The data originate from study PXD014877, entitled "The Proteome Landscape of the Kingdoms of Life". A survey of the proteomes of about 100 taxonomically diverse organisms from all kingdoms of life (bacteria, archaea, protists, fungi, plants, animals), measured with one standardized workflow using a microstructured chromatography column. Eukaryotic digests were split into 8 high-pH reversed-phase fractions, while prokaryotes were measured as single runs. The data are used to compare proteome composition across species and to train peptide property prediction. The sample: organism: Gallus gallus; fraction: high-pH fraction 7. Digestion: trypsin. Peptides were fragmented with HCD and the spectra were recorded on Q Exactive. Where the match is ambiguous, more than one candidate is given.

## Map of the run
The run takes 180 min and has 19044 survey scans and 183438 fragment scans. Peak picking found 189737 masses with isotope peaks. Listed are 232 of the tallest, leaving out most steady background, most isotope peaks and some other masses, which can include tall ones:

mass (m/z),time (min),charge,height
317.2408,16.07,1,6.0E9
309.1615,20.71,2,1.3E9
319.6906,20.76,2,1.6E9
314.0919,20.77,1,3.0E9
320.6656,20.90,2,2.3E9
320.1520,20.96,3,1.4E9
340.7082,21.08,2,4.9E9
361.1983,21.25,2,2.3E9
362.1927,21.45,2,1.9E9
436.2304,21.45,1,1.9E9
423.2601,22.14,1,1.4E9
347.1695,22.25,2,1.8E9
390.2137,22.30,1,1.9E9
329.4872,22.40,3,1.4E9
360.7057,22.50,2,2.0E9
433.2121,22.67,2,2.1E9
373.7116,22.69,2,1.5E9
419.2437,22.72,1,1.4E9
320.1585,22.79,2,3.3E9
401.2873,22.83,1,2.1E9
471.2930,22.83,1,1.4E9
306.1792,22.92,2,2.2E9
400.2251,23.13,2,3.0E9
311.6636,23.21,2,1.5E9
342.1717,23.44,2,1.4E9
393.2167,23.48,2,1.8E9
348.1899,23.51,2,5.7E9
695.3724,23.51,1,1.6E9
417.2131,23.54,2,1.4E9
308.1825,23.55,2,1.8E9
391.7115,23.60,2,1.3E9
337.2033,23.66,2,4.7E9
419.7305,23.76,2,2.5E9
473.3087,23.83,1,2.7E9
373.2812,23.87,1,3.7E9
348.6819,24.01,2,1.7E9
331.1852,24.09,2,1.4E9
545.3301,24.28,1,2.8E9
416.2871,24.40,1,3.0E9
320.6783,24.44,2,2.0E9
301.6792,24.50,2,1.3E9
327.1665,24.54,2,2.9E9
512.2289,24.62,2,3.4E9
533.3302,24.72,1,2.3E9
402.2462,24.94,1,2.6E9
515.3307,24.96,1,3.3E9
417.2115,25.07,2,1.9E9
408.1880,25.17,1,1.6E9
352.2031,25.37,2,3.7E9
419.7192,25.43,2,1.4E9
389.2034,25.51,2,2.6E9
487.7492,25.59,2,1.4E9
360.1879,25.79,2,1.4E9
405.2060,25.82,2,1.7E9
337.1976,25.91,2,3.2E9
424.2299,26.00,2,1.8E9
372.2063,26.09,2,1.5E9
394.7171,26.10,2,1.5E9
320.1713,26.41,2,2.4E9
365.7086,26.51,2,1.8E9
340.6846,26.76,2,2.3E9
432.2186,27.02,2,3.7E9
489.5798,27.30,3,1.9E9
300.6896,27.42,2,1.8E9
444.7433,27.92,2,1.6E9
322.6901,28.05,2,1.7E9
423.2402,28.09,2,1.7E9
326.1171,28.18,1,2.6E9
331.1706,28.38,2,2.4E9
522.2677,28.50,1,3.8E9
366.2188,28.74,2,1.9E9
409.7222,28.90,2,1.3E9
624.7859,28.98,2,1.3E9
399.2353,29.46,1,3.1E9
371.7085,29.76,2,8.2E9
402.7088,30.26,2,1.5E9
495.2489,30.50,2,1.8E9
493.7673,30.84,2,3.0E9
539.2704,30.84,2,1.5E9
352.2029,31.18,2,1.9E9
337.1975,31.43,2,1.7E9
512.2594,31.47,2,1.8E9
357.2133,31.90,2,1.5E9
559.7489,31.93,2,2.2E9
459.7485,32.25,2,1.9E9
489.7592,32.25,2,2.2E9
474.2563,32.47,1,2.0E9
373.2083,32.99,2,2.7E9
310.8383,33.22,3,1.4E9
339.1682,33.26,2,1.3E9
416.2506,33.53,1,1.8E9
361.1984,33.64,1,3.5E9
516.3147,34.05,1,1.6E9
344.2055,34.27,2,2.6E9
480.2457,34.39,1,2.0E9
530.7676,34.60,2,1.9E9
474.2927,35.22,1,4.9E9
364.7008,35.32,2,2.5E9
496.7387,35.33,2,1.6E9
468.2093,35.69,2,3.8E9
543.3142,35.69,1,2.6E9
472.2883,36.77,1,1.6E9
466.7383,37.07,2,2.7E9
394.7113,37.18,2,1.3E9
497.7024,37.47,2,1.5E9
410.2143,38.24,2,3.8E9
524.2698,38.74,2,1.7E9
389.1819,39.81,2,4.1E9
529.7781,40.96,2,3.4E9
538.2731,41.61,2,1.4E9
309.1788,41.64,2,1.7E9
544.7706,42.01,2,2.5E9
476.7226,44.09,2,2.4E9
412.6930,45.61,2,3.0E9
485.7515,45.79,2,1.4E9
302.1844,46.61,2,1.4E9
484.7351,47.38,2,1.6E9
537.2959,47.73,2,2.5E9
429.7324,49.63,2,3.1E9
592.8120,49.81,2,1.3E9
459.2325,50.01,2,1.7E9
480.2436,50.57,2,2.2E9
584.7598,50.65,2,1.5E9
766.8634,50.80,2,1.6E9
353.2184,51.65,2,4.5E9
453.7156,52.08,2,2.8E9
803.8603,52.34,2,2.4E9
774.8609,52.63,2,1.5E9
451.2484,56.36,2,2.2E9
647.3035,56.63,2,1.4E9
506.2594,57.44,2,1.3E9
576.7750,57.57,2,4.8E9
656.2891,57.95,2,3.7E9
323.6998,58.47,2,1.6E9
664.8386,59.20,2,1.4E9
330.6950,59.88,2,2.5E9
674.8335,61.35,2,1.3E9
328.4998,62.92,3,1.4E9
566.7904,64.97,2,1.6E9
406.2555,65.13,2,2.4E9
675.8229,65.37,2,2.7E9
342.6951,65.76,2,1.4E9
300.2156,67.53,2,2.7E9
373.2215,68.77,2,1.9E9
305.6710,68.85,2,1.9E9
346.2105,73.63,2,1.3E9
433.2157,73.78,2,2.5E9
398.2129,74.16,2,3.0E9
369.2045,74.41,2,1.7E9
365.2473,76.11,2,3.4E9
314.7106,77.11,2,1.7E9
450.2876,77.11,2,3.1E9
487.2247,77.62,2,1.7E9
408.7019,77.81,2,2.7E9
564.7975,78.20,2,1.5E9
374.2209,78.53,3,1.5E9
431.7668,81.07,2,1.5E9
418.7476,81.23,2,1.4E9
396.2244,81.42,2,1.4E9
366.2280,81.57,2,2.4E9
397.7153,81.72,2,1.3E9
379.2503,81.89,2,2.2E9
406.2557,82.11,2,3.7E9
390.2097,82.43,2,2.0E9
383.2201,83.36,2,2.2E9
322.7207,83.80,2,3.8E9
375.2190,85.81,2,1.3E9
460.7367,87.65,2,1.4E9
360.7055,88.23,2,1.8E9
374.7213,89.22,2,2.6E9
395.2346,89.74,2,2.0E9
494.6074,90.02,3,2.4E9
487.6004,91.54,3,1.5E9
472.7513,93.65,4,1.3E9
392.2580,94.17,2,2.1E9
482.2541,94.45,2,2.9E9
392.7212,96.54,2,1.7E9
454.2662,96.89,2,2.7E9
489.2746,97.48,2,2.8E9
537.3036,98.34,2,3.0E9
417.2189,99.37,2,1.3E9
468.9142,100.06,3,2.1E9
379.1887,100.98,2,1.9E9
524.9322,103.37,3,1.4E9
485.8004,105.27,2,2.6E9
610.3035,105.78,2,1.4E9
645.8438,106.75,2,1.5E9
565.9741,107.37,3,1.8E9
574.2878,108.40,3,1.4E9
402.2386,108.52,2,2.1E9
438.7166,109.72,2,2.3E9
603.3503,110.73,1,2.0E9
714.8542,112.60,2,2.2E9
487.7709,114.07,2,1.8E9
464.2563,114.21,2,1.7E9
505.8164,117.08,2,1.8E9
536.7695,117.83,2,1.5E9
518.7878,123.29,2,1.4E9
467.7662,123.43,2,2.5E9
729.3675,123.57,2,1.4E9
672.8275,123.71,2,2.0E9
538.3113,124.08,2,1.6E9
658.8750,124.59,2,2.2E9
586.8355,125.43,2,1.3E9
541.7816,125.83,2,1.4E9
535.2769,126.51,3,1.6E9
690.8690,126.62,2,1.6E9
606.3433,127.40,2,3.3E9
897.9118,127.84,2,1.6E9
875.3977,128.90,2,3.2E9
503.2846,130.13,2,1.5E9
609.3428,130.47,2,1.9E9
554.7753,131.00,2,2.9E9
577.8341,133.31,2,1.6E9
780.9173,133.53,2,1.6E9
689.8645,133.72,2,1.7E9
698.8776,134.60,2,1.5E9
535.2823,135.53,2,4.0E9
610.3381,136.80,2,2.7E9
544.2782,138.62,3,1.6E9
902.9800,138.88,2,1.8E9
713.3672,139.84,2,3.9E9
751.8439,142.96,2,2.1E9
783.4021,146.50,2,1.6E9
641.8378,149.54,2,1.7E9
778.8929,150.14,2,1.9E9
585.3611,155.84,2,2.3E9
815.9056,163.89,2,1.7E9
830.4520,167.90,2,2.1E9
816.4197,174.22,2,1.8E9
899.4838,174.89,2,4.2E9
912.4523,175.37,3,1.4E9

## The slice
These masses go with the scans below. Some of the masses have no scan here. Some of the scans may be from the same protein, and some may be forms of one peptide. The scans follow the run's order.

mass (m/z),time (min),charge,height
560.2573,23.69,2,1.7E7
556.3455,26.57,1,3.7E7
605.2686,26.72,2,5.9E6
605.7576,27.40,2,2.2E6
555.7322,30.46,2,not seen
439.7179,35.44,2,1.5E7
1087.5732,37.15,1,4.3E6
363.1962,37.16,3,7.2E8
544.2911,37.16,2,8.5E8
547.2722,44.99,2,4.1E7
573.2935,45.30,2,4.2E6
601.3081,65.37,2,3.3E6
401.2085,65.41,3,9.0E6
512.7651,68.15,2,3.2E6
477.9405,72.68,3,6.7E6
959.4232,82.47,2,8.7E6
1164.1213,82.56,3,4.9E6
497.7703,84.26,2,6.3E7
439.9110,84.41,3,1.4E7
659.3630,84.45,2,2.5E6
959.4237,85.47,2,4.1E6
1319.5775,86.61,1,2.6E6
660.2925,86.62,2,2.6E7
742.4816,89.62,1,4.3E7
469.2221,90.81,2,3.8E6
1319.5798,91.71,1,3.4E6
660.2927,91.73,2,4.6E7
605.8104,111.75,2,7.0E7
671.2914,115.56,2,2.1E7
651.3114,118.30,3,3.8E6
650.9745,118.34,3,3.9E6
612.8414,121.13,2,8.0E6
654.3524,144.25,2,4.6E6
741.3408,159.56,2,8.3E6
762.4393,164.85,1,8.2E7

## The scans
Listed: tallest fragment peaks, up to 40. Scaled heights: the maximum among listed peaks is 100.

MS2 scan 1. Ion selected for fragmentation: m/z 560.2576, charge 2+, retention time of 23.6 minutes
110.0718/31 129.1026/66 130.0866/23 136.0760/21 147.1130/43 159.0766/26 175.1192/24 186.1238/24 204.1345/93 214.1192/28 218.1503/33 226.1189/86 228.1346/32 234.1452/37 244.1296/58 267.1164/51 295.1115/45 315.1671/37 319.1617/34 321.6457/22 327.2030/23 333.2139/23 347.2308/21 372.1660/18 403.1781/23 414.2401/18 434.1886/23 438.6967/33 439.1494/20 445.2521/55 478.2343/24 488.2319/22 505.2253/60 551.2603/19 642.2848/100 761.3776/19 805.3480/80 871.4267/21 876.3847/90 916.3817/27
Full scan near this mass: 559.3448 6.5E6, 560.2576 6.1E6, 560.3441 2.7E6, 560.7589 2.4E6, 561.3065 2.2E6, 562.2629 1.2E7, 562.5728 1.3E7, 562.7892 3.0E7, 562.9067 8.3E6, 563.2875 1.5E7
Possible peptides:
1) GSVAYHADDGK 0.99
From: SPRY domain containing 3 (SPRYD3, A0A8V0ZYR3)
Fragment annotation: 110.0718 = immonium H; 129.1026 = y1-H2O; 130.0866 = y1-NH3; 136.0760 = immonium Y; 147.1130 = y1; 186.1238 = y2-H2O; 204.1345 = y2; 226.1189 = b3-H2O; 244.1296 = b3; 315.1671 = b4; 319.1617 = y3; 321.6457 = y6^2+; 372.1660 = internal AYH; 403.1781 = y7^2+; 434.1886 = y4; 438.6967 = y8^2+; 478.2343 = b5; 488.2319 = y9^2+; 505.2253 = y5; 642.2848 = y6; 805.3480 = y7; 876.3847 = y8; 916.3817 = b9

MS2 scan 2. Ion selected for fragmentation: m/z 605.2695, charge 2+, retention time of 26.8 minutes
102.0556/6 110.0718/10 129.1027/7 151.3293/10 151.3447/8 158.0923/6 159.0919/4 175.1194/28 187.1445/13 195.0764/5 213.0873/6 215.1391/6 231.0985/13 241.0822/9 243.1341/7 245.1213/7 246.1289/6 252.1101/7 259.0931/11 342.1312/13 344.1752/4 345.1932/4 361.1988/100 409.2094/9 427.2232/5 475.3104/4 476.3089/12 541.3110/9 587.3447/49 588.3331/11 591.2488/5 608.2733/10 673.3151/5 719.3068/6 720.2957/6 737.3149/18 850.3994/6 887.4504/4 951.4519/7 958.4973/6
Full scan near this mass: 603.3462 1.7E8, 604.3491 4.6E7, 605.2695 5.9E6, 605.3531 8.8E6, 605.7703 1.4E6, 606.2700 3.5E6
Possible peptides:
1) EETIEK[+57.0215]M[+15.9949]QE 0.65
2) EETIEKM[+15.9949]QE[+57.0215] 0.05
3) something unlisted 0.30
Too few site-determining ions to place the modification firmly.
From: Large ribosomal subunit protein uL24 (RPL26, P47832), if the peptide is right
Fragment annotation under the best match: 102.0556 = a1; 231.0985 = a2; 241.0822 = b2-H2O; 259.0931 = b2; 342.1312 = b3-H2O; 591.2488 = y4-NH3; 608.2733 = y4; 673.3151 = y5-CH4SO; 719.3068 = y5-H2O; 720.2957 = y5-NH3; 737.3149 = y5; 850.3994 = y6; 887.4504 = y7-CH4SO; 951.4519 = y7

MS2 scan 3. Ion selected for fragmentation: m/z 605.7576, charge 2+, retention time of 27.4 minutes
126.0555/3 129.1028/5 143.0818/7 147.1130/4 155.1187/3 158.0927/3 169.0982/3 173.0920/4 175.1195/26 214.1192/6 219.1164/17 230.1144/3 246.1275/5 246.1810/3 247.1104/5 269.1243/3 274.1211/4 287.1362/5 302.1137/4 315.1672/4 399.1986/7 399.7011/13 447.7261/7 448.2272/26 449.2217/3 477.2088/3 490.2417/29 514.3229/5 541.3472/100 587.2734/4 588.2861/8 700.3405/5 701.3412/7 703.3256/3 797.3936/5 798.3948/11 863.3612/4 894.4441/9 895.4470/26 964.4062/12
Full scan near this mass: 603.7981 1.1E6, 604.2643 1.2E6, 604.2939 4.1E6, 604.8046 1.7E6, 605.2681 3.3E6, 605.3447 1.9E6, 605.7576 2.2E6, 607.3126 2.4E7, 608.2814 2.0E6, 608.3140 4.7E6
Possible peptides:
1) M[+15.9949]VTC[+57.0215]DGPTADK 0.80
2) something unlisted 0.20
From: Protein zwilch (ZWILCH, A0A8V0YY18), if the peptide is right
Fragment annotation: 129.1028 = y1-H2O; 147.1130 = y1; 219.1164 = a2; 247.1104 = b2; 315.1672 = y3-H2O; 703.3256 = y7; 863.3612 = y8; 964.4062 = y9

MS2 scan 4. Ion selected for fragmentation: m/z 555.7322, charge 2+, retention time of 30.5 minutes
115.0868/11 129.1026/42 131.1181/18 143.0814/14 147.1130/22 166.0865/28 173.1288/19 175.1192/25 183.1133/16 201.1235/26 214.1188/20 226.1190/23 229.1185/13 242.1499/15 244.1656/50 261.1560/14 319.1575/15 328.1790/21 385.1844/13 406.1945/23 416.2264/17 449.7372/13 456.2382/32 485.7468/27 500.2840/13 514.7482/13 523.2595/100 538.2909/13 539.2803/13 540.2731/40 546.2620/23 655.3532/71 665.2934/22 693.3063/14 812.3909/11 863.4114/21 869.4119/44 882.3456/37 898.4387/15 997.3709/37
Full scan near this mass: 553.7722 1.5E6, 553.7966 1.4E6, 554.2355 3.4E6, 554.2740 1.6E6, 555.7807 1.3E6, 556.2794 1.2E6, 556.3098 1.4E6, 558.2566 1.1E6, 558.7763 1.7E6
Possible peptides:
1) LDGC[+57.0215]C[+57.0215]VSGDK 0.99
From: Protein zwilch (ZWILCH, A0A8V0YY18)
Fragment annotation: 129.1026 = y1-H2O; 147.1130 = y1; 201.1235 = a2; 229.1185 = b2; 406.1945 = y4; 665.2934 = y6; 882.3456 = y8; 997.3709 = y9

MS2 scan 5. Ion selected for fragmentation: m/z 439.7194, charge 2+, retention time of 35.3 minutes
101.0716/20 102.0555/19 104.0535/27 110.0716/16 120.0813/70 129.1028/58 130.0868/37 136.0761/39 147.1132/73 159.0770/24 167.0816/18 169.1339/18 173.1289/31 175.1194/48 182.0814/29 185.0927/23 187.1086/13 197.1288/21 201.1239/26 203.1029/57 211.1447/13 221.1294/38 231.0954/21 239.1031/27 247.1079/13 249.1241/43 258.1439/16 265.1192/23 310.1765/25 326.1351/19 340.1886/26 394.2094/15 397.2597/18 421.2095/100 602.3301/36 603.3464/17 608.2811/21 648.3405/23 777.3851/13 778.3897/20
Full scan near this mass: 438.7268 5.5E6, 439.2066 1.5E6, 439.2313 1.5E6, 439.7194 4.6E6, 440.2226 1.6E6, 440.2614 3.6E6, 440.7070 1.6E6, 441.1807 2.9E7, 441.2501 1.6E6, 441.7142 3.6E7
Possible peptides:
1) TEMEAGLK 0.55
2) TEEMLQK 0.05
3) something unlisted 0.40
Another sequence also explains some of the peaks.
Fragment annotation under the best match: 102.0555 = immonium E; 104.0535 = immonium M; 129.1028 = y1-H2O; 130.0868 = y1-NH3; 147.1132 = y1; 203.1029 = a2; 231.0954 = b2; 648.3405 = y6; 777.3851 = y7

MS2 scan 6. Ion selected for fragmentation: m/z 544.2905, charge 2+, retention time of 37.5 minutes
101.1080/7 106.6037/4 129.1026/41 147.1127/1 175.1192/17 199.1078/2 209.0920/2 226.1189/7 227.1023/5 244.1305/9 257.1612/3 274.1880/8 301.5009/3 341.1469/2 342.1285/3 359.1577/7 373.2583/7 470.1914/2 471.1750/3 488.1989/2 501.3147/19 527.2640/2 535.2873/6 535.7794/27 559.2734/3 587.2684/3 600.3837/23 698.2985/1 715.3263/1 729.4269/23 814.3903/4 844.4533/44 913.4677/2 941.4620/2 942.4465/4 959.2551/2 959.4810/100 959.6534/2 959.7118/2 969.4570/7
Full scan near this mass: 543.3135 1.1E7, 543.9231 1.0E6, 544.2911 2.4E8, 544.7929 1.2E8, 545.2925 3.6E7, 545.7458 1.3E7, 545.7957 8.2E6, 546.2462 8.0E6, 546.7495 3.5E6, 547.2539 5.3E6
Possible peptides:
1) KDDEVQVVR 0.99
From: Large ribosomal subunit protein uL24 (RPL26, P47832) (or a close relative)
Fragment annotation: 101.1080 = a1; 175.1192 = y1; 226.1189 = b2-H2O; 227.1023 = b2-NH3; 244.1305 = b2; 257.1612 = y2-NH3; 274.1880 = y2; 341.1469 = b3-H2O; 342.1285 = b3-NH3; 359.1577 = b3; 373.2583 = y3; 470.1914 = b4-H2O; 471.1750 = b4-NH3; 488.1989 = b4; 501.3147 = y4; 535.2873 = parent-H2O^2+; 535.7794 = parent-NH3^2+; 559.2734 = a5; 587.2684 = b5; 600.3837 = y5; 698.2985 = b6-NH3; 715.3263 = b6; 729.4269 = y6; 814.3903 = b7; 844.4533 = y7; 913.4677 = b8; 941.4620 = y8-H2O; 942.4465 = y8-NH3; 959.4810 = y8

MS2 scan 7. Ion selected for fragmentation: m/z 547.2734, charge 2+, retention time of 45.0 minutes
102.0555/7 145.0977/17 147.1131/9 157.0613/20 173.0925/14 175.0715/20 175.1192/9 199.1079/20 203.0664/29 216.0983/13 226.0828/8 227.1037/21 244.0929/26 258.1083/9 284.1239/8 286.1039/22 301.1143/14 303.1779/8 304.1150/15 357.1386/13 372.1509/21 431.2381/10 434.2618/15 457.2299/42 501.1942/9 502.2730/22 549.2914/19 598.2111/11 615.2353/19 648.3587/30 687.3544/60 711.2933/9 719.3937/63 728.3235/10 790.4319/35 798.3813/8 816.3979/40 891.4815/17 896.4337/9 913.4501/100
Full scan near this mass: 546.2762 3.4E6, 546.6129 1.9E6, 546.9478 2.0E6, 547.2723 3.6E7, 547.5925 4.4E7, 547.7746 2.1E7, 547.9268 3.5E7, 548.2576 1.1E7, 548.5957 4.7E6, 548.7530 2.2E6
Possible peptides:
1) SDTAAVDSSIK 0.99
From: Protein zwilch (ZWILCH, A0A8V0YY18)
Fragment annotation: 147.1131 = y1; 175.0715 = a2; 203.0664 = b2; 286.1039 = b3-H2O; 304.1150 = b3; 357.1386 = b4-H2O; 434.2618 = y4; 549.2914 = y5; 648.3587 = y6; 719.3937 = y7; 790.4319 = y8; 891.4815 = y9
Probable co-eluting peptide: NEGAENIPEGQAQQR/3 at m/z 547.59, with 175.1192 = y1; 244.0929 = b2; 301.1143 = b3; 303.1779 = y2; 372.1509 = b4; 431.2381 = y3; 501.1942 = b5; 502.2730 = y4; 615.2353 = b6; 687.3544 = y6; 728.3235 = b7; 816.3979 = y7; 913.4501 = y8

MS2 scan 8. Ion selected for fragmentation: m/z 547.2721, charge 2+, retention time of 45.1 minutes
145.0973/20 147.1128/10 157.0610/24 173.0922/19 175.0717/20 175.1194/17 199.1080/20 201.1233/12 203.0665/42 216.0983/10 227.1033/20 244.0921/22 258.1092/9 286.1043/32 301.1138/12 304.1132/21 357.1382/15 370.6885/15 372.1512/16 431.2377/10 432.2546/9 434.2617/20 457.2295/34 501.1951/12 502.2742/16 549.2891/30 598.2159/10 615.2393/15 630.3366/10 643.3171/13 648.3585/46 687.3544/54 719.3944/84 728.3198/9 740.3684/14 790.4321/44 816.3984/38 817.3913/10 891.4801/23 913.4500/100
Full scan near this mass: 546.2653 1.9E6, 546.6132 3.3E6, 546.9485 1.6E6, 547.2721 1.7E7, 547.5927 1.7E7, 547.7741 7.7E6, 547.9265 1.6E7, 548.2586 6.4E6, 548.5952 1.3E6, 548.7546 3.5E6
The same precursor as scan 7 and at about the same time. Shared peaks include scan 7's b3, y1, y4, y5, y6, y7, y8 and y9.
Possible peptides:
1) SDTAAVDSSIK 0.99
From: Protein zwilch (ZWILCH, A0A8V0YY18)
Fragment annotation: 145.0973 = internal TA-CO; 147.1128 = y1; 173.0922 = internal TA; 175.0717 = a2; 201.1233 = internal SI; 203.0665 = b2; 286.1043 = b3-H2O; 304.1132 = b3; 357.1382 = b4-H2O; 434.2617 = y4; 549.2891 = y5; 648.3585 = y6; 719.3944 = y7; 790.4321 = y8; 891.4801 = y9
Probable co-eluting peptide: NEGAENIPEGQAQQR/3 at m/z 547.59, with 175.1194 = y1; 244.0921 = b2; 301.1138 = b3; 372.1512 = b4; 431.2377 = y3; 501.1951 = b5; 502.2742 = y4; 615.2393 = b6; 630.3366 = y5; 687.3544 = y6; 728.3198 = b7; 816.3984 = y7; 913.4500 = y8

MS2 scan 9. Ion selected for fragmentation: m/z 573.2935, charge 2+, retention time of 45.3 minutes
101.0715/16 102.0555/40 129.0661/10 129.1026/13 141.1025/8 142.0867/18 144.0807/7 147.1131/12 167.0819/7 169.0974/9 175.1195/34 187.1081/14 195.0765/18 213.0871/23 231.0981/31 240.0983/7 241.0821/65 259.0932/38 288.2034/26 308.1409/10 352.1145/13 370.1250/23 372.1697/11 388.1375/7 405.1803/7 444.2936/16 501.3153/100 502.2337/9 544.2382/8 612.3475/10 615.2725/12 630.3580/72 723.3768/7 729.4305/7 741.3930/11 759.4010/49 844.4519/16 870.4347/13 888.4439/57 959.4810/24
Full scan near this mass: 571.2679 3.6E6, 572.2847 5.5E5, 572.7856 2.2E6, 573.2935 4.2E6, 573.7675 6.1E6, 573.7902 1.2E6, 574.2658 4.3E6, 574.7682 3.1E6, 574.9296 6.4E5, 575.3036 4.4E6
Against scan 6, this peptide measures about 58.01 Da heavier. Shared peaks include scan 6's y1, y4, y6, y7 and y8.
Possible peptides:
1) K[+58.0055]DDEVQVVR 0.70
2) something unlisted 0.30
From: Large ribosomal subunit protein uL24 (RPL26, P47832) (or a close relative), if the peptide is right
Fragment annotation: 101.0715 = immonium Q; 102.0555 = immonium E; 175.1195 = y1; 501.3153 = y4; 729.4305 = y6; 844.4519 = y7; 959.4810 = y8

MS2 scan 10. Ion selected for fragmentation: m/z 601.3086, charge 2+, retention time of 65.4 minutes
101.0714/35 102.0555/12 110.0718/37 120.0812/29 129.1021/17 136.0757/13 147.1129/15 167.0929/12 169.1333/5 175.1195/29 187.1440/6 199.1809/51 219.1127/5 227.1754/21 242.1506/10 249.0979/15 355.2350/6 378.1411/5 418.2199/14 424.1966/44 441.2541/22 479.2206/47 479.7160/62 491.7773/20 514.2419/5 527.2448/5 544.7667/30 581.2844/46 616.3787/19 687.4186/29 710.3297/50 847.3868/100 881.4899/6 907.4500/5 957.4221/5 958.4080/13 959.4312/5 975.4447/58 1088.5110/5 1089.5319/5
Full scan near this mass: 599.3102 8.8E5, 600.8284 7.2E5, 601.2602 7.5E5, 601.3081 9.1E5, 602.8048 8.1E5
Possible peptides:
1) ILQHEYGWR 0.99
From: Monocarboxylate transporter 4 (SLC16A3, P57788)
Fragment annotation: 101.0714 = immonium Q; 102.0555 = immonium E; 110.0718 = immonium H; 136.0757 = immonium Y; 175.1195 = y1; 199.1809 = a2; 227.1754 = b2; 242.1506 = internal LQ; 355.2350 = b3; 418.2199 = y3; 424.1966 = y6^2+; 479.2206 = y7-H2O^2+; 479.7160 = y7-NH3^2+; 544.7667 = y8^2+; 581.2844 = y4; 710.3297 = y5; 847.3868 = y6; 975.4447 = y7

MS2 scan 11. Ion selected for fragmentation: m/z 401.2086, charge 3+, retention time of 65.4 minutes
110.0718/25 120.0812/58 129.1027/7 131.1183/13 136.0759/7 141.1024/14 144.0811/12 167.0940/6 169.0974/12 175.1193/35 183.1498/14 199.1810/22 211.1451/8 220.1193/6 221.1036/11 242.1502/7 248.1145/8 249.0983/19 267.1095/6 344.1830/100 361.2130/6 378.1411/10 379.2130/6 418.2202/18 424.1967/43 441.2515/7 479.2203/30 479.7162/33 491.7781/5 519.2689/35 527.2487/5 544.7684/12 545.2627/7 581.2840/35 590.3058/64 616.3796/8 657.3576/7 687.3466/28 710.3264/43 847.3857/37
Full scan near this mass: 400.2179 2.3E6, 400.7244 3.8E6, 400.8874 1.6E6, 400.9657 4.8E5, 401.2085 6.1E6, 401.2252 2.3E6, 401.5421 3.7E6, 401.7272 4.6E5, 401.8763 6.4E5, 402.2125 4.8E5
Same neutral mass as scan 10, at another charge and at about the same time. Recurring here: that scan's y1, y3, y4, y5, y6, y6^2+ and y8^2+.
Possible peptides:
1) ILQHEYGWR 0.99
From: Monocarboxylate transporter 4 (SLC16A3, P57788)
Fragment annotation: 110.0718 = immonium H; 136.0759 = immonium Y; 175.1193 = y1; 199.1810 = a2; 242.1502 = internal LQ; 249.0983 = internal HE-H2O; 267.1095 = internal HE; 418.2202 = y3; 424.1967 = y6^2+; 479.2203 = y7-H2O^2+; 479.7162 = y7-NH3^2+; 544.7684 = y8^2+; 581.2840 = y4; 710.3264 = y5; 847.3857 = y6

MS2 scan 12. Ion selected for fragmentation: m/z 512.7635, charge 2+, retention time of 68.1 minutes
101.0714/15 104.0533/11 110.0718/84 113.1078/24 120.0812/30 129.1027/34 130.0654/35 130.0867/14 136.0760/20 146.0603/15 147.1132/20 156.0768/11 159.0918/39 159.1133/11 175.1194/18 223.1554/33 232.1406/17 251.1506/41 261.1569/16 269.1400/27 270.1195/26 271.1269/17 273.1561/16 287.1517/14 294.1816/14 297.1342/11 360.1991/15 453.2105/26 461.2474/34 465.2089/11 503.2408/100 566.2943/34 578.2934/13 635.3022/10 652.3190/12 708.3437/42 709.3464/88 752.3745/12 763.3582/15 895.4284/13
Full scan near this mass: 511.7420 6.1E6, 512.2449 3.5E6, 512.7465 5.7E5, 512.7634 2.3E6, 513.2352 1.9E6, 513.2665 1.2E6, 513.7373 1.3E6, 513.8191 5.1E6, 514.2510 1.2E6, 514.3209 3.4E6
Possible peptides:
1) HLDHVEFK 0.95
From: cGMP-inhibited 3',5'-cyclic phosphodiesterase 3B (PDE3B, Q13370, Homo sapiens)
Fragment annotation: 110.0718 = immonium H; 120.0812 = immonium F; 129.1027 = y1-H2O; 130.0867 = y1-NH3; 147.1132 = y1; 223.1554 = a2; 251.1506 = b2; 294.1816 = y2; 503.2408 = b4

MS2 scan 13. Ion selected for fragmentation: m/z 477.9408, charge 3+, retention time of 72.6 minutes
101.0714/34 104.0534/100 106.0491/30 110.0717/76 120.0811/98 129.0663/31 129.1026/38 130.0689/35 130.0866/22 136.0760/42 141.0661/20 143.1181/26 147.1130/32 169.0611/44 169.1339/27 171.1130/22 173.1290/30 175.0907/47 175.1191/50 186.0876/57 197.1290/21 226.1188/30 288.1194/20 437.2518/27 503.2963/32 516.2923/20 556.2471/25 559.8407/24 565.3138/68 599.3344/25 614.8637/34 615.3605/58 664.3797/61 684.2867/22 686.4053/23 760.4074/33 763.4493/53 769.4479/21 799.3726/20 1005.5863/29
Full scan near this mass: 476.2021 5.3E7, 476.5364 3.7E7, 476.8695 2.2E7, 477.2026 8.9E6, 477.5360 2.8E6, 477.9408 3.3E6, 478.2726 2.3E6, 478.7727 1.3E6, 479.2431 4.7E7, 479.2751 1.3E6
Possible peptides:
1) GQQIGK[+57.0215]VVQVYR 0.75
2) something unlisted 0.25
From: Large ribosomal subunit protein uL24 (RPL26, P47832) (or a close relative), if the peptide is right
Fragment annotation: 101.0714 = immonium Q; 136.0760 = immonium Y; 169.0611 = b2-NH3; 175.1191 = y1; 186.0876 = b2; 437.2518 = y3; 503.2963 = y8^2+; 559.8407 = y9^2+; 565.3138 = y4; 615.3605 = y10-NH3^2+; 664.3797 = y5; 763.4493 = y6; 1005.5863 = y8

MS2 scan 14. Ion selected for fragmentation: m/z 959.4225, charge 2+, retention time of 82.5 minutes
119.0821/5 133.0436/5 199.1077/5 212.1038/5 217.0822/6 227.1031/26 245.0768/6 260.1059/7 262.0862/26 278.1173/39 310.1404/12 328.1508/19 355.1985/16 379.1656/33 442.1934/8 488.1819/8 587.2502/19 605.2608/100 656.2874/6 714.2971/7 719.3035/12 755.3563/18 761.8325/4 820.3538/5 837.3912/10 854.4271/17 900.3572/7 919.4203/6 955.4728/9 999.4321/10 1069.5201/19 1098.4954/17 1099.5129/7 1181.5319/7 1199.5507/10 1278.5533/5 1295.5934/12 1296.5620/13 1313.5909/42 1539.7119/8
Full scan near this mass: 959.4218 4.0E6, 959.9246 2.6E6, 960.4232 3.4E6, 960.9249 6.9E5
Possible peptides:
1) DEPEKN[+0.9840]GEVVTNPETC[+57.0215]V 0.95
From: Monocarboxylate transporter 4 (SLC16A3, P57788)
Fragment annotation: 133.0436 = immonium C(cam); 199.1077 = internal EP-CO; 212.1038 = internal NP; 217.0822 = a2; 227.1031 = internal EP; 245.0768 = b2; 260.1059 = y2-H2O; 262.0862 = internal TC[+57.0215]; 278.1173 = y2; 310.1404 = internal PET-H2O; 328.1508 = internal PET; 355.1985 = internal PEK; 379.1656 = y3; 442.1934 = internal TNPE; 488.1819 = internal PETC[+57.0215]; 587.2502 = y5-H2O; 605.2608 = y5; 656.2874 = internal PEKN[+0.9840]GE; 714.2971 = b6; 719.3035 = y6; 761.8325 = b14-NH3^2+; 820.3538 = y7; 837.3912 = y15^2+; 900.3572 = b8; 919.4203 = y8; 999.4321 = b9; 1098.4954 = b10; 1181.5319 = b11-H2O; 1199.5507 = b11; 1295.5934 = b12-H2O; 1296.5620 = b12-NH3; 1313.5909 = b12

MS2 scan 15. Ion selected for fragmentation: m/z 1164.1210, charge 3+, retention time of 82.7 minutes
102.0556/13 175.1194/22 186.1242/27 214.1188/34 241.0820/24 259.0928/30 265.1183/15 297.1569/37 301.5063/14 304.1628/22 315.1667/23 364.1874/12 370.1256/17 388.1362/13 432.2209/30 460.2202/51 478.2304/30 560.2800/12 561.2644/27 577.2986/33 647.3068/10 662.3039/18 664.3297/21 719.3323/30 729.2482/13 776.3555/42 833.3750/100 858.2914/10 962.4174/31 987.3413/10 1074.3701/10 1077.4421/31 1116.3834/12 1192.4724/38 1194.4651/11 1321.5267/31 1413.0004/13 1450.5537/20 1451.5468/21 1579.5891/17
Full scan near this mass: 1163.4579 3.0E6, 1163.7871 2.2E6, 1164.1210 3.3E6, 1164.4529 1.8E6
Possible peptides:
1) NVTYVSPEDEEEEEEEEEEDDEGGGTEQER as its M+3 isotope 0.99
From: SPRY domain containing 3 (SPRYD3, A0A8V0ZYR3)
Fragment annotation: 102.0556 = immonium E; 175.1194 = y1; 186.1242 = a2; 214.1188 = b2; 241.0820 = internal EE-H2O; 259.0928 = internal EE; 265.1183 = internal TY; 297.1569 = b3-H2O; 304.1628 = y2; 315.1667 = b3; 364.1874 = internal VTY; 370.1256 = internal EEE-H2O; 388.1362 = internal EEE; 432.2209 = y3; 460.2202 = b4-H2O; 478.2304 = b4; 561.2644 = y4; 577.2986 = b5; 647.3068 = b6-NH3; 662.3039 = y5; 664.3297 = b6; 719.3323 = y6; 776.3555 = y7; 833.3750 = y8; 962.4174 = y9; 1077.4421 = y10; 1192.4724 = y11; 1321.5267 = y12; 1450.5537 = y13; 1451.5468 = y13 13C; 1579.5891 = y14

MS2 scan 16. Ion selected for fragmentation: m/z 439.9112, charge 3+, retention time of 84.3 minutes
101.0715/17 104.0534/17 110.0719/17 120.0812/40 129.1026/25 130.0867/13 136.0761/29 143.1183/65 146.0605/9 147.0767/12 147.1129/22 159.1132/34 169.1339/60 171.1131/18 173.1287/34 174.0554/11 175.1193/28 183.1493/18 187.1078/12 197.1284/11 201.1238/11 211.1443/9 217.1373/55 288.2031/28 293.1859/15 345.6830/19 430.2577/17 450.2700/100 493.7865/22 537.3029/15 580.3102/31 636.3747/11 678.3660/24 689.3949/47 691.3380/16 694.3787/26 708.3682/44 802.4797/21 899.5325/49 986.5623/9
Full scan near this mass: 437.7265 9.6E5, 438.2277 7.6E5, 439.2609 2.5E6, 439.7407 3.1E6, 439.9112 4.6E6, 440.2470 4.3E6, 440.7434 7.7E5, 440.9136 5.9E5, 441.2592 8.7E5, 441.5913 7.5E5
Possible peptides:
1) IMSSPLSK[+57.0215]ELR 0.65
2) IMSSPLSKE[+57.0215]LR 0.05
3) something unlisted 0.30
Too few site-determining ions to place the modification firmly.
From: Large ribosomal subunit protein uL24 (RPL26, P47832) (or a close relative), if the peptide is right
Fragment annotation under the best match: 104.0534 = immonium M; 175.1193 = y1; 217.1373 = a2; 288.2031 = y2; 450.2700 = y7^2+; 493.7865 = y8^2+; 537.3029 = y9^2+; 689.3949 = y5; 802.4797 = y6; 899.5325 = y7; 986.5623 = y8

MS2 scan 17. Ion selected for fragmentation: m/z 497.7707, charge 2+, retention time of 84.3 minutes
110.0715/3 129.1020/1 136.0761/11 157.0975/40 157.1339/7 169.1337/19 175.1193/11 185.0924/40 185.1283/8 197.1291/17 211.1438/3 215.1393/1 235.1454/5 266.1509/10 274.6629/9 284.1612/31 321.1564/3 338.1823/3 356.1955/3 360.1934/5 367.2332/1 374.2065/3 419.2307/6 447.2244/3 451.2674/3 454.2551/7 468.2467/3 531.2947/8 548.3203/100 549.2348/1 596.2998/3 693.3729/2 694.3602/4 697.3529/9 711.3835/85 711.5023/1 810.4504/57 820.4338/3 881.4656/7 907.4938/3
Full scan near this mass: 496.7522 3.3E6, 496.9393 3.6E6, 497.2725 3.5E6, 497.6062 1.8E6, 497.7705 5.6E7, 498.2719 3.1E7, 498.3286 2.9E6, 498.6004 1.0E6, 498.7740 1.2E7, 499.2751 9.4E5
Possible peptides:
1) SPVYPLYR 0.99
From: Protein zwilch (ZWILCH, A0A8V0YY18)
Fragment annotation: 136.0761 = immonium Y; 157.0975 = a2; 169.1337 = internal PV-CO; 175.1193 = y1; 185.0924 = b2; 197.1291 = internal PV; 211.1438 = internal PL; 266.1509 = b3-H2O; 274.6629 = y4^2+; 284.1612 = b3; 321.1564 = y2-NH3; 338.1823 = y2; 356.1955 = y5^2+; 360.1934 = internal PVY; 374.2065 = internal YPL; 419.2307 = a4; 447.2244 = b4; 451.2674 = y3; 454.2551 = y7^2+; 531.2947 = y4-NH3; 548.3203 = y4; 694.3602 = y5-NH3; 711.3835 = y5; 810.4504 = y6

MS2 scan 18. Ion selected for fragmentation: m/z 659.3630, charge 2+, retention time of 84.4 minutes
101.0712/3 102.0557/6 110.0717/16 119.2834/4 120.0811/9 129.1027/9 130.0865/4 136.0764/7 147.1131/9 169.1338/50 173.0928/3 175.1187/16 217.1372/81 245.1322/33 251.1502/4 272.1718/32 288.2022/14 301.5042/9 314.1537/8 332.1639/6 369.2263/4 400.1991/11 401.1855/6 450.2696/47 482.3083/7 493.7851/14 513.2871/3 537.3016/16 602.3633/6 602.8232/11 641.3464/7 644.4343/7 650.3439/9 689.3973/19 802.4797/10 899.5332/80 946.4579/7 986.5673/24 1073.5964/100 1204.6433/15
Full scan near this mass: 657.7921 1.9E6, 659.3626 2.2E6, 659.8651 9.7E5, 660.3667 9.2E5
Possible peptides:
1) IMSSPLSK[+57.0215]ELR 0.65
2) IMSSPLSKE[+57.0215]LR 0.05
3) something unlisted 0.30
Too few site-determining ions to place the modification firmly.
From: Large ribosomal subunit protein uL24 (RPL26, P47832) (or a close relative), if the peptide is right
Fragment annotation under the best match: 102.0557 = immonium E; 175.1187 = y1; 217.1372 = a2; 245.1322 = b2; 288.2022 = y2; 314.1537 = b3-H2O; 332.1639 = b3; 401.1855 = b4-H2O; 450.2696 = y7^2+; 493.7851 = y8^2+; 537.3016 = y9^2+; 602.3633 = y4; 602.8232 = y10^2+; 689.3973 = y5; 802.4797 = y6; 899.5332 = y7; 986.5673 = y8; 1073.5964 = y9; 1204.6433 = y10

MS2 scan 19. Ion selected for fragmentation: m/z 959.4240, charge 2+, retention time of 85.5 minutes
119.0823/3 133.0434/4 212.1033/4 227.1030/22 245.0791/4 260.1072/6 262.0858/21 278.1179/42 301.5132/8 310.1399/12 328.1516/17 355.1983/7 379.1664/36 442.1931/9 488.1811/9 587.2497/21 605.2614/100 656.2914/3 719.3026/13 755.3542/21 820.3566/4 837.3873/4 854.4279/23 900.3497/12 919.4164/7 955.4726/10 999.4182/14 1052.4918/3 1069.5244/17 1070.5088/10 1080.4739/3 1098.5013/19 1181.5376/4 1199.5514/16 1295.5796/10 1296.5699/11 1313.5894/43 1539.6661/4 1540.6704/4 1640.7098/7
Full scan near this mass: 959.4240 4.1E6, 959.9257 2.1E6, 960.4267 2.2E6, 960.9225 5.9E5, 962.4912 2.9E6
Same precursor as scan 14, but 3 min later. The peaks in common include scan 14's b12, y2, y3, y5, y6, y7, y8 and y15^2+.
Possible peptides:
1) DEPEKN[+0.9840]GEVVTNPETC[+57.0215]V 0.90
From: Monocarboxylate transporter 4 (SLC16A3, P57788)
Fragment annotation: 133.0434 = immonium C(cam); 212.1033 = internal NP; 227.1030 = internal EP; 245.0791 = b2; 260.1072 = y2-H2O; 262.0858 = internal TC[+57.0215]; 278.1179 = y2; 310.1399 = internal PET-H2O; 328.1516 = internal PET; 355.1983 = internal PEK; 379.1664 = y3; 442.1931 = internal TNPE; 488.1811 = internal PETC[+57.0215]; 587.2497 = y5-H2O; 605.2614 = y5; 656.2914 = internal PEKN[+0.9840]GE; 719.3026 = y6; 820.3566 = y7; 837.3873 = y15^2+; 900.3497 = b8; 919.4164 = y8; 999.4182 = b9; 1070.5088 = a10; 1080.4739 = b10-H2O; 1098.5013 = b10; 1181.5376 = b11-H2O; 1199.5514 = b11; 1295.5796 = b12-H2O; 1296.5699 = b12-NH3; 1313.5894 = b12; 1539.6661 = b14; 1540.6704 = b14 13C; 1640.7098 = b15

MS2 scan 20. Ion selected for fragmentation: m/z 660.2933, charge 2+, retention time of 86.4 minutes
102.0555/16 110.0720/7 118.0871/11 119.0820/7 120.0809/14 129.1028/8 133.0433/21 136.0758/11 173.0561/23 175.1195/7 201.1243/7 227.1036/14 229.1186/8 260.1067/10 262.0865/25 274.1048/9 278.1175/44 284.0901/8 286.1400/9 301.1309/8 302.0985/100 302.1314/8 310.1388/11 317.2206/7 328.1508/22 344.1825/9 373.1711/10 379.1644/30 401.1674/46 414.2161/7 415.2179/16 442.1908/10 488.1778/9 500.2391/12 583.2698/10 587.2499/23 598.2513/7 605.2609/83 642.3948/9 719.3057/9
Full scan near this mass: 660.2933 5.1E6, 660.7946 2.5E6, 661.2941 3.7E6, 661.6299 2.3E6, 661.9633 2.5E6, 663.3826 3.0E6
Compared with scan 14, this peptide measures about 598.26 Da lighter. Recurring here: that scan's y2, y3, y5 and y6. Moved by the same mass: that scan's b8 to 302.0985 (b3 here), b9 to 401.1674 (b4 here), b10 to 500.2391 (b5 here).
Possible peptides:
1) N[+0.9840]GEVVTNPETC[+57.0215]V 0.98
From: Monocarboxylate transporter 4 (SLC16A3, P57788)
Fragment annotation: 102.0555 = immonium E; 118.0871 = y1; 133.0433 = immonium C(cam); 173.0561 = b2; 201.1243 = internal VT; 227.1036 = internal PE; 229.1186 = internal EV; 260.1067 = y2-H2O; 262.0865 = internal TC[+57.0215]; 274.1048 = a3; 278.1175 = y2; 284.0901 = b3-H2O; 286.1400 = internal GEV; 302.0985 = b3; 310.1388 = internal PET-H2O; 328.1508 = internal PET; 373.1711 = a4; 379.1644 = y3; 401.1674 = b4; 442.1908 = internal TNPE; 500.2391 = b5; 583.2698 = b6-H2O; 587.2499 = y5-H2O; 605.2609 = y5; 719.3057 = y6

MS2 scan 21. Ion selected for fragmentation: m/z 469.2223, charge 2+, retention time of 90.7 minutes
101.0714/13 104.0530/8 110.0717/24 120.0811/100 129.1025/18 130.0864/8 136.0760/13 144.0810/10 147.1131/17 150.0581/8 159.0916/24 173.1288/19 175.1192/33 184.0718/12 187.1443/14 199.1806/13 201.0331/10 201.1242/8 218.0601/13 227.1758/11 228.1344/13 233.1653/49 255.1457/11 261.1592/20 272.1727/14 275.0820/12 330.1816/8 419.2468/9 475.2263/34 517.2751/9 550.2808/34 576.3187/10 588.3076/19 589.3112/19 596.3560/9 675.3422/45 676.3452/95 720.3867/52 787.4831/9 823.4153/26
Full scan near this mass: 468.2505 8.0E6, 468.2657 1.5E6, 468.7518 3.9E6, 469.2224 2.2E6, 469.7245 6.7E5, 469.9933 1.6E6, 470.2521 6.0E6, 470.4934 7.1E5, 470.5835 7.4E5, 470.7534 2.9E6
Possible peptides:
1) GC[+57.0215]GIMFPR 0.99
From: SPRY domain containing 3 (SPRYD3, A0A8V0ZYR3)
Fragment annotation: 104.0530 = immonium M; 120.0811 = immonium F; 175.1192 = y1; 218.0601 = b2; 255.1457 = y2-NH3; 272.1727 = y2; 275.0820 = b3; 419.2468 = y3; 550.2808 = y4; 720.3867 = y6

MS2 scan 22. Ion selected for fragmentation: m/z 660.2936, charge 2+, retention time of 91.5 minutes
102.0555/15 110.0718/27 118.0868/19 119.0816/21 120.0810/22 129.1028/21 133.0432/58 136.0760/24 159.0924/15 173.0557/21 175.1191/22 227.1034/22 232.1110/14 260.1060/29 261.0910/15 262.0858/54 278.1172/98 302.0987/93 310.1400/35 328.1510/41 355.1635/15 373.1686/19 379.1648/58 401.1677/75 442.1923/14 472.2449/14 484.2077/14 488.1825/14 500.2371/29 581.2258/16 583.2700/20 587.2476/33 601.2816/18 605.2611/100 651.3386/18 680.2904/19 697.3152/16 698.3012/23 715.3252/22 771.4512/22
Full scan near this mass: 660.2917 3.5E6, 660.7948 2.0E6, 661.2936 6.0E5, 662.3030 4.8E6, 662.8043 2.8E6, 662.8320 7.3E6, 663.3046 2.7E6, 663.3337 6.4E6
Same precursor as scan 20, but 5 min later. Recurring here: that scan's b2, b3, b4, b5, y1, y2, y3 and y5.
Possible peptides:
1) N[+0.9840]GEVVTNPETC[+57.0215]V 0.98
From: Monocarboxylate transporter 4 (SLC16A3, P57788)
Fragment annotation: 102.0555 = immonium E; 118.0868 = y1; 133.0432 = immonium C(cam); 173.0557 = b2; 227.1034 = internal PE; 260.1060 = y2-H2O; 262.0858 = internal TC[+57.0215]; 278.1172 = y2; 302.0987 = b3; 310.1400 = internal PET-H2O; 328.1510 = internal PET; 379.1648 = y3; 401.1677 = b4; 442.1923 = internal TNPE; 488.1825 = internal PETC[+57.0215]; 500.2371 = b5; 583.2700 = b6-H2O; 587.2476 = y5-H2O; 601.2816 = b6; 605.2611 = y5; 697.3152 = b7-H2O; 698.3012 = b7-NH3; 715.3252 = b7

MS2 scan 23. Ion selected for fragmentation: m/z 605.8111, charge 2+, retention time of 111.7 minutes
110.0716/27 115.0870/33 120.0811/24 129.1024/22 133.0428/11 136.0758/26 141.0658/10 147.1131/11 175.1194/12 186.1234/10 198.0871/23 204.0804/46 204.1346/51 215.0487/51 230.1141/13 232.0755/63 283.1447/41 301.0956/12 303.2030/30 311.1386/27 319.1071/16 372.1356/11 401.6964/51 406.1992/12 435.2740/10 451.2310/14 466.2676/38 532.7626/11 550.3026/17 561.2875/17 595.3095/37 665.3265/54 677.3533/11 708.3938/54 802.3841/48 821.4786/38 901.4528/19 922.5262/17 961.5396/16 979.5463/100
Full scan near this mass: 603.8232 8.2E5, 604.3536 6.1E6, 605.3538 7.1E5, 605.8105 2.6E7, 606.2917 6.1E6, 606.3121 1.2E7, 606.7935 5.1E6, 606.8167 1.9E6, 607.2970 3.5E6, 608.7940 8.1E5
Possible peptides:
1) AC[+57.0215]GTLLEYVGK 0.99
From: SPRY domain containing 3 (SPRYD3, A0A8V0ZYR3)
Fragment annotation: 129.1024 = y1-H2O; 133.0428 = immonium C(cam); 136.0758 = immonium Y; 147.1131 = y1; 186.1234 = y2-H2O; 204.0804 = a2; 204.1346 = y2; 232.0755 = b2; 301.0956 = internal C[+57.0215]GT-H2O; 303.2030 = y3; 319.1071 = internal C[+57.0215]GT; 372.1356 = b4-H2O; 406.1992 = internal LEY; 466.2676 = y4; 561.2875 = y10-H2O^2+; 595.3095 = y5; 708.3938 = y6; 821.4786 = y7; 922.5262 = y8; 961.5396 = y9-H2O; 979.5463 = y9

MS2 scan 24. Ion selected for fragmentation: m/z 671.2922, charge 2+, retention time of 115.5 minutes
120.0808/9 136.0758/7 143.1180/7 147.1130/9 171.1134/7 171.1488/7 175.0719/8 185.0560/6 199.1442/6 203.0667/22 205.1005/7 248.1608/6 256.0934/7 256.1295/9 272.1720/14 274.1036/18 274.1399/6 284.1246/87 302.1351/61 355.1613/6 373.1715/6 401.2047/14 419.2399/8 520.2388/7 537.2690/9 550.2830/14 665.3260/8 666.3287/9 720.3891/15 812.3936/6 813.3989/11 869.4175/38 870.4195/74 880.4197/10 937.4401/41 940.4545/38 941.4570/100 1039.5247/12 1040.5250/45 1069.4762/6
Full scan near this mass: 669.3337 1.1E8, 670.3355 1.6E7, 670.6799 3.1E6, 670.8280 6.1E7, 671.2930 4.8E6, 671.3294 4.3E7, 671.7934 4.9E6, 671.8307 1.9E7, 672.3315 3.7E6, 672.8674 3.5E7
Relative to scan 21, this peptide measures about 404.14 Da heavier. Recurring here: scan 21's y2, y3, y4 and y6.
Possible peptides:
1) GDTMGC[+57.0215]GIMFPR 0.99
From: SPRY domain containing 3 (SPRYD3, A0A8V0ZYR3)
Fragment annotation: 120.0808 = immonium F; 256.0934 = b3-H2O; 272.1720 = y2; 274.1036 = b3; 419.2399 = y3; 550.2830 = y4; 720.3891 = y6; 880.4197 = y7; 937.4401 = y8

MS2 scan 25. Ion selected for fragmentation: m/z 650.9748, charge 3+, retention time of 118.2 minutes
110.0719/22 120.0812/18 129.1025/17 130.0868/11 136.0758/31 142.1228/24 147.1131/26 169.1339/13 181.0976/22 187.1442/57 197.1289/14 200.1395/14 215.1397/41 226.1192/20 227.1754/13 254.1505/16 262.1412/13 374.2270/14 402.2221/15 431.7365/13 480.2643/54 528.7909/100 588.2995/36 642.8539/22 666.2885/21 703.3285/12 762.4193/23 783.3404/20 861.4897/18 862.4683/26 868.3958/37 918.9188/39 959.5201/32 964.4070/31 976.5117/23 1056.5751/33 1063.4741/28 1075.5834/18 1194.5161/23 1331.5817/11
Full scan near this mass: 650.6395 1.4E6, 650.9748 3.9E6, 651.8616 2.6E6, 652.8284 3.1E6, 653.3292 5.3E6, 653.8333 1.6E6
Possible peptides:
1) ITGISFHMVTC[+57.0215]DGPTADK as its M+1 isotope 0.99
From: Protein zwilch (ZWILCH, A0A8V0YY18)
Fragment annotation: 110.0719 = immonium H; 120.0812 = immonium F; 129.1025 = y1-H2O; 130.0868 = y1-NH3; 147.1131 = y1; 187.1442 = a2; 197.1289 = b2-H2O; 215.1397 = b2; 254.1505 = b3-H2O; 262.1412 = y2; 588.2995 = y6; 666.2885 = y12^2+; 703.3285 = y7; 783.3404 = y14^2+; 868.3958 = y16^2+; 918.9188 = y17^2+; 964.4070 = y9; 1063.4741 = y10; 1194.5161 = y11; 1331.5817 = y12

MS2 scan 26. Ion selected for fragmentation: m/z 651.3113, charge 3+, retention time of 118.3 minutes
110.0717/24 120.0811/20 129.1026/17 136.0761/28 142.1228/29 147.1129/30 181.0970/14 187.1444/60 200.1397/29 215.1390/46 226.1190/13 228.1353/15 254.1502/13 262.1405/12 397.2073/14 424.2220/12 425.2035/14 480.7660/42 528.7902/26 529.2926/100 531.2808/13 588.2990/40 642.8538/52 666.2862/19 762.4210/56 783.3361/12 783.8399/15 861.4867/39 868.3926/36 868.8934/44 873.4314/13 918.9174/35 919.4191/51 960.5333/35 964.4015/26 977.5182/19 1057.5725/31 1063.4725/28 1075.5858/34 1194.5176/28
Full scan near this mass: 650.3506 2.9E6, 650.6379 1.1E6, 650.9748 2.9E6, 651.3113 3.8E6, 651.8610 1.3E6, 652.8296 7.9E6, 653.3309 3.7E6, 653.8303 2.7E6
Possible peptides:
1) ITGISFHMVTC[+57.0215]DGPTADK as its M+2 isotope 0.99
From: Protein zwilch (ZWILCH, A0A8V0YY18)
Fragment annotation: 110.0717 = immonium H; 120.0811 = immonium F; 129.1026 = y1-H2O; 147.1129 = y1; 187.1444 = a2; 215.1390 = b2; 254.1502 = b3-H2O; 262.1405 = y2; 531.2808 = y5; 588.2990 = y6; 666.2862 = y12^2+; 783.3361 = y14^2+; 783.8399 = y14^2+ 13C; 868.3926 = y16^2+; 868.8934 = y16^2+ 13C; 918.9174 = y17^2+; 919.4191 = y17^2+ 13C; 964.4015 = y9; 1063.4725 = y10; 1194.5176 = y11

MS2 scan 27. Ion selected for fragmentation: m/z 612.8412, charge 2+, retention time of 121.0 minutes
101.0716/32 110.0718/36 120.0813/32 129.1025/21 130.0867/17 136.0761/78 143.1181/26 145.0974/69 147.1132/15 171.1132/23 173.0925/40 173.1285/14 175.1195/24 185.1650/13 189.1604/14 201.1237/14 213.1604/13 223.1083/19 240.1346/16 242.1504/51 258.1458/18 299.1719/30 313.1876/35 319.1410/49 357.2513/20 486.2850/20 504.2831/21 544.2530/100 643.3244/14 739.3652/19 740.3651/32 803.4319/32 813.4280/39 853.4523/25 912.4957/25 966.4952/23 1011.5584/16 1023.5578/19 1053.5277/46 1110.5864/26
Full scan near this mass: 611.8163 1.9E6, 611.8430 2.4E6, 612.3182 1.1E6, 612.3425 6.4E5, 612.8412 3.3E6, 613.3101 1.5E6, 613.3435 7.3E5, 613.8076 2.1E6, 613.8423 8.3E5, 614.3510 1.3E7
Possible peptides:
1) GAIAVGLVPQHY 0.99
From: SPRY domain containing 3 (SPRYD3, A0A8V0ZYR3)
Fragment annotation: 101.0716 = a2; 110.0718 = immonium H; 136.0761 = immonium Y; 143.1181 = internal AV-CO; 171.1132 = internal AV; 185.1650 = internal LV-CO; 213.1604 = internal LV; 242.1504 = b3; 313.1876 = b4; 319.1410 = y2; 544.2530 = y4; 643.3244 = y5; 813.4280 = y7; 912.4957 = y8

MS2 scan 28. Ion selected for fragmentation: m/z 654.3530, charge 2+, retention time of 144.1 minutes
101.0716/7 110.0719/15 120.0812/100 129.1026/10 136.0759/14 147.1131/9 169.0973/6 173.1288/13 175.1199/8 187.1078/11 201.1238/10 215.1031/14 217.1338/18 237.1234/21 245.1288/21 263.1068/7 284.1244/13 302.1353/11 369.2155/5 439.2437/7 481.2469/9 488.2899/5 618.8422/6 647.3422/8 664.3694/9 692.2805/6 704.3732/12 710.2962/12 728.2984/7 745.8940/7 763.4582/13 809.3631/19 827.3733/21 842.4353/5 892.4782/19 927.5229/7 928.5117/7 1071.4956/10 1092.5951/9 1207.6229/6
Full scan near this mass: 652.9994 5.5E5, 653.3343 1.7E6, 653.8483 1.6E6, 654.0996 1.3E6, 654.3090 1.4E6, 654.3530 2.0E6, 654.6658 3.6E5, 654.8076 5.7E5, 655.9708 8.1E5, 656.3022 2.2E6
Possible peptides:
1) VDSIEVEQFLK as its M+1 isotope 0.99
From: Monocarboxylate transporter 4 (SLC16A3, P57788)
Fragment annotation: 101.0716 = immonium Q; 120.0812 = immonium F; 129.1026 = y1-H2O; 147.1131 = y1; 173.1288 = internal SI-CO; 187.1078 = a2; 201.1238 = internal SI; 215.1031 = b2; 284.1244 = b3-H2O; 302.1353 = b3; 647.3422 = y5-NH3; 664.3694 = y5; 892.4782 = y7; 1092.5951 = y9; 1207.6229 = y10

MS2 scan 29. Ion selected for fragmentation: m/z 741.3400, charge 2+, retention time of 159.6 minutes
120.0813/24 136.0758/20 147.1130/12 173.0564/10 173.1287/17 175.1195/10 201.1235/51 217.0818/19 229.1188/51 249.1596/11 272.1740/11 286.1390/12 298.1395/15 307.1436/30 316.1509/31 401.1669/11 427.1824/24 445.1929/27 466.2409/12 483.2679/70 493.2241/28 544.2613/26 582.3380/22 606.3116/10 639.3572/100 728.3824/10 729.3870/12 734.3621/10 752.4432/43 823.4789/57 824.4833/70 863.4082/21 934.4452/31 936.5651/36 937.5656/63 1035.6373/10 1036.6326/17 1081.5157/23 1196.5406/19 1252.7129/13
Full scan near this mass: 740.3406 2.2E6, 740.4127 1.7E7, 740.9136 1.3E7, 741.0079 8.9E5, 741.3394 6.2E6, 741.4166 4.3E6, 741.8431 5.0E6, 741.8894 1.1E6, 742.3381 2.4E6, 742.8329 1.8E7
Possible peptides:
1) GDLDFAEQLWC[+57.0215]K 0.99
From: Protein zwilch (ZWILCH, A0A8V0YY18)
Fragment annotation: 120.0813 = immonium F; 147.1130 = y1; 173.0564 = b2; 286.1390 = b3; 307.1436 = y2; 401.1669 = b4; 493.2241 = y3; 606.3116 = y4; 734.3621 = y5; 863.4082 = y6; 934.4452 = y7; 1081.5157 = y8; 1196.5406 = y9

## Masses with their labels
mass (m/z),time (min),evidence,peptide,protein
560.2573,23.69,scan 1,GSVAYHADDGK,SPRYD3
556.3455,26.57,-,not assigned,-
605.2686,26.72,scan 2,EETIEK[+57.0215]M[+15.9949]QE (uncertain),"RPL26, if the peptide is right"
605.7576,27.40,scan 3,M[+15.9949]VTC[+57.0215]DGPTADK (uncertain),"ZWILCH, if the peptide is right"
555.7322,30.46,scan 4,LDGC[+57.0215]C[+57.0215]VSGDK,ZWILCH
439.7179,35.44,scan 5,TEMEAGLK (uncertain),-
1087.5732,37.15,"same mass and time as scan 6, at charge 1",KDDEVQVVR,RPL26 (or a close relative)
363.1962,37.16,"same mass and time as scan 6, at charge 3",KDDEVQVVR,RPL26 (or a close relative)
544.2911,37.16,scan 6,KDDEVQVVR,RPL26 (or a close relative)
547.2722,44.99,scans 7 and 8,SDTAAVDSSIK,ZWILCH
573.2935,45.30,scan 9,K[+58.0055]DDEVQVVR (uncertain),"RPL26 (or a close relative), if the peptide is right"
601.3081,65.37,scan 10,ILQHEYGWR,SLC16A3
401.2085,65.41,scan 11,ILQHEYGWR,SLC16A3
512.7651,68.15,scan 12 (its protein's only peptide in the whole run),HLDHVEFK,PDE3B (rests on one peptide)
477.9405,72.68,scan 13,GQQIGK[+57.0215]VVQVYR (uncertain),"RPL26 (or a close relative), if the peptide is right"
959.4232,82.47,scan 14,DEPEKN[+0.9840]GEVVTNPETC[+57.0215]V,SLC16A3
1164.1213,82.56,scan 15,NVTYVSPEDEEEEEEEEEEDDEGGGTEQER as its M+3 isotope,SPRYD3
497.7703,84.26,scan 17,SPVYPLYR,ZWILCH
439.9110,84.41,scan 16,IMSSPLSK[+57.0215]ELR (uncertain),"RPL26 (or a close relative), if the peptide is right"
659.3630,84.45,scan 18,IMSSPLSK[+57.0215]ELR (uncertain),"RPL26 (or a close relative), if the peptide is right"
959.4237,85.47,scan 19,DEPEKN[+0.9840]GEVVTNPETC[+57.0215]V,SLC16A3
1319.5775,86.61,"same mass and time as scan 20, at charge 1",N[+0.9840]GEVVTNPETC[+57.0215]V,SLC16A3
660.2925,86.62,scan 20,N[+0.9840]GEVVTNPETC[+57.0215]V,SLC16A3
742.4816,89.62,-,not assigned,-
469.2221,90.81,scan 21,GC[+57.0215]GIMFPR,SPRYD3
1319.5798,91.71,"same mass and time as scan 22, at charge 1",N[+0.9840]GEVVTNPETC[+57.0215]V,SLC16A3
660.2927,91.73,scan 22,N[+0.9840]GEVVTNPETC[+57.0215]V,SLC16A3
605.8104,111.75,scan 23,AC[+57.0215]GTLLEYVGK,SPRYD3
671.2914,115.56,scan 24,GDTMGC[+57.0215]GIMFPR,SPRYD3
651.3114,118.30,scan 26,ITGISFHMVTC[+57.0215]DGPTADK as its M+2 isotope,ZWILCH
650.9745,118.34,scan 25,ITGISFHMVTC[+57.0215]DGPTADK as its M+1 isotope,ZWILCH
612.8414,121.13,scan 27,GAIAVGLVPQHY,SPRYD3
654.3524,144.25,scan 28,VDSIEVEQFLK as its M+1 isotope,SLC16A3
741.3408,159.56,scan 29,GDLDFAEQLWC[+57.0215]K,ZWILCH
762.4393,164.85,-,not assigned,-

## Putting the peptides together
- Scans 1, 15, 21, 23, 24 and 27: 6 peptides of SPRY domain containing 3 (SPRYD3, A0A8V0ZYR3). These scans cover residues 142-153, 164-174, 276-286, 370-381 and 407-436 of its 486 residues.
- Scans 4, 7, 8, 17, 25, 26 and 29: 5 peptides of Protein zwilch (ZWILCH, A0A8V0YY18). These scans cover residues 162-179, 263-270, 313-322, 330-340 and 347-358 of its 596 residues. Scan 3 may belong here too.
- Scans 10, 11, 14, 19, 20, 22 and 28: 4 peptides of Monocarboxylate transporter 4 (SLC16A3, P57788). These scans cover residues 169-177 and 446-473 of its 473 residues.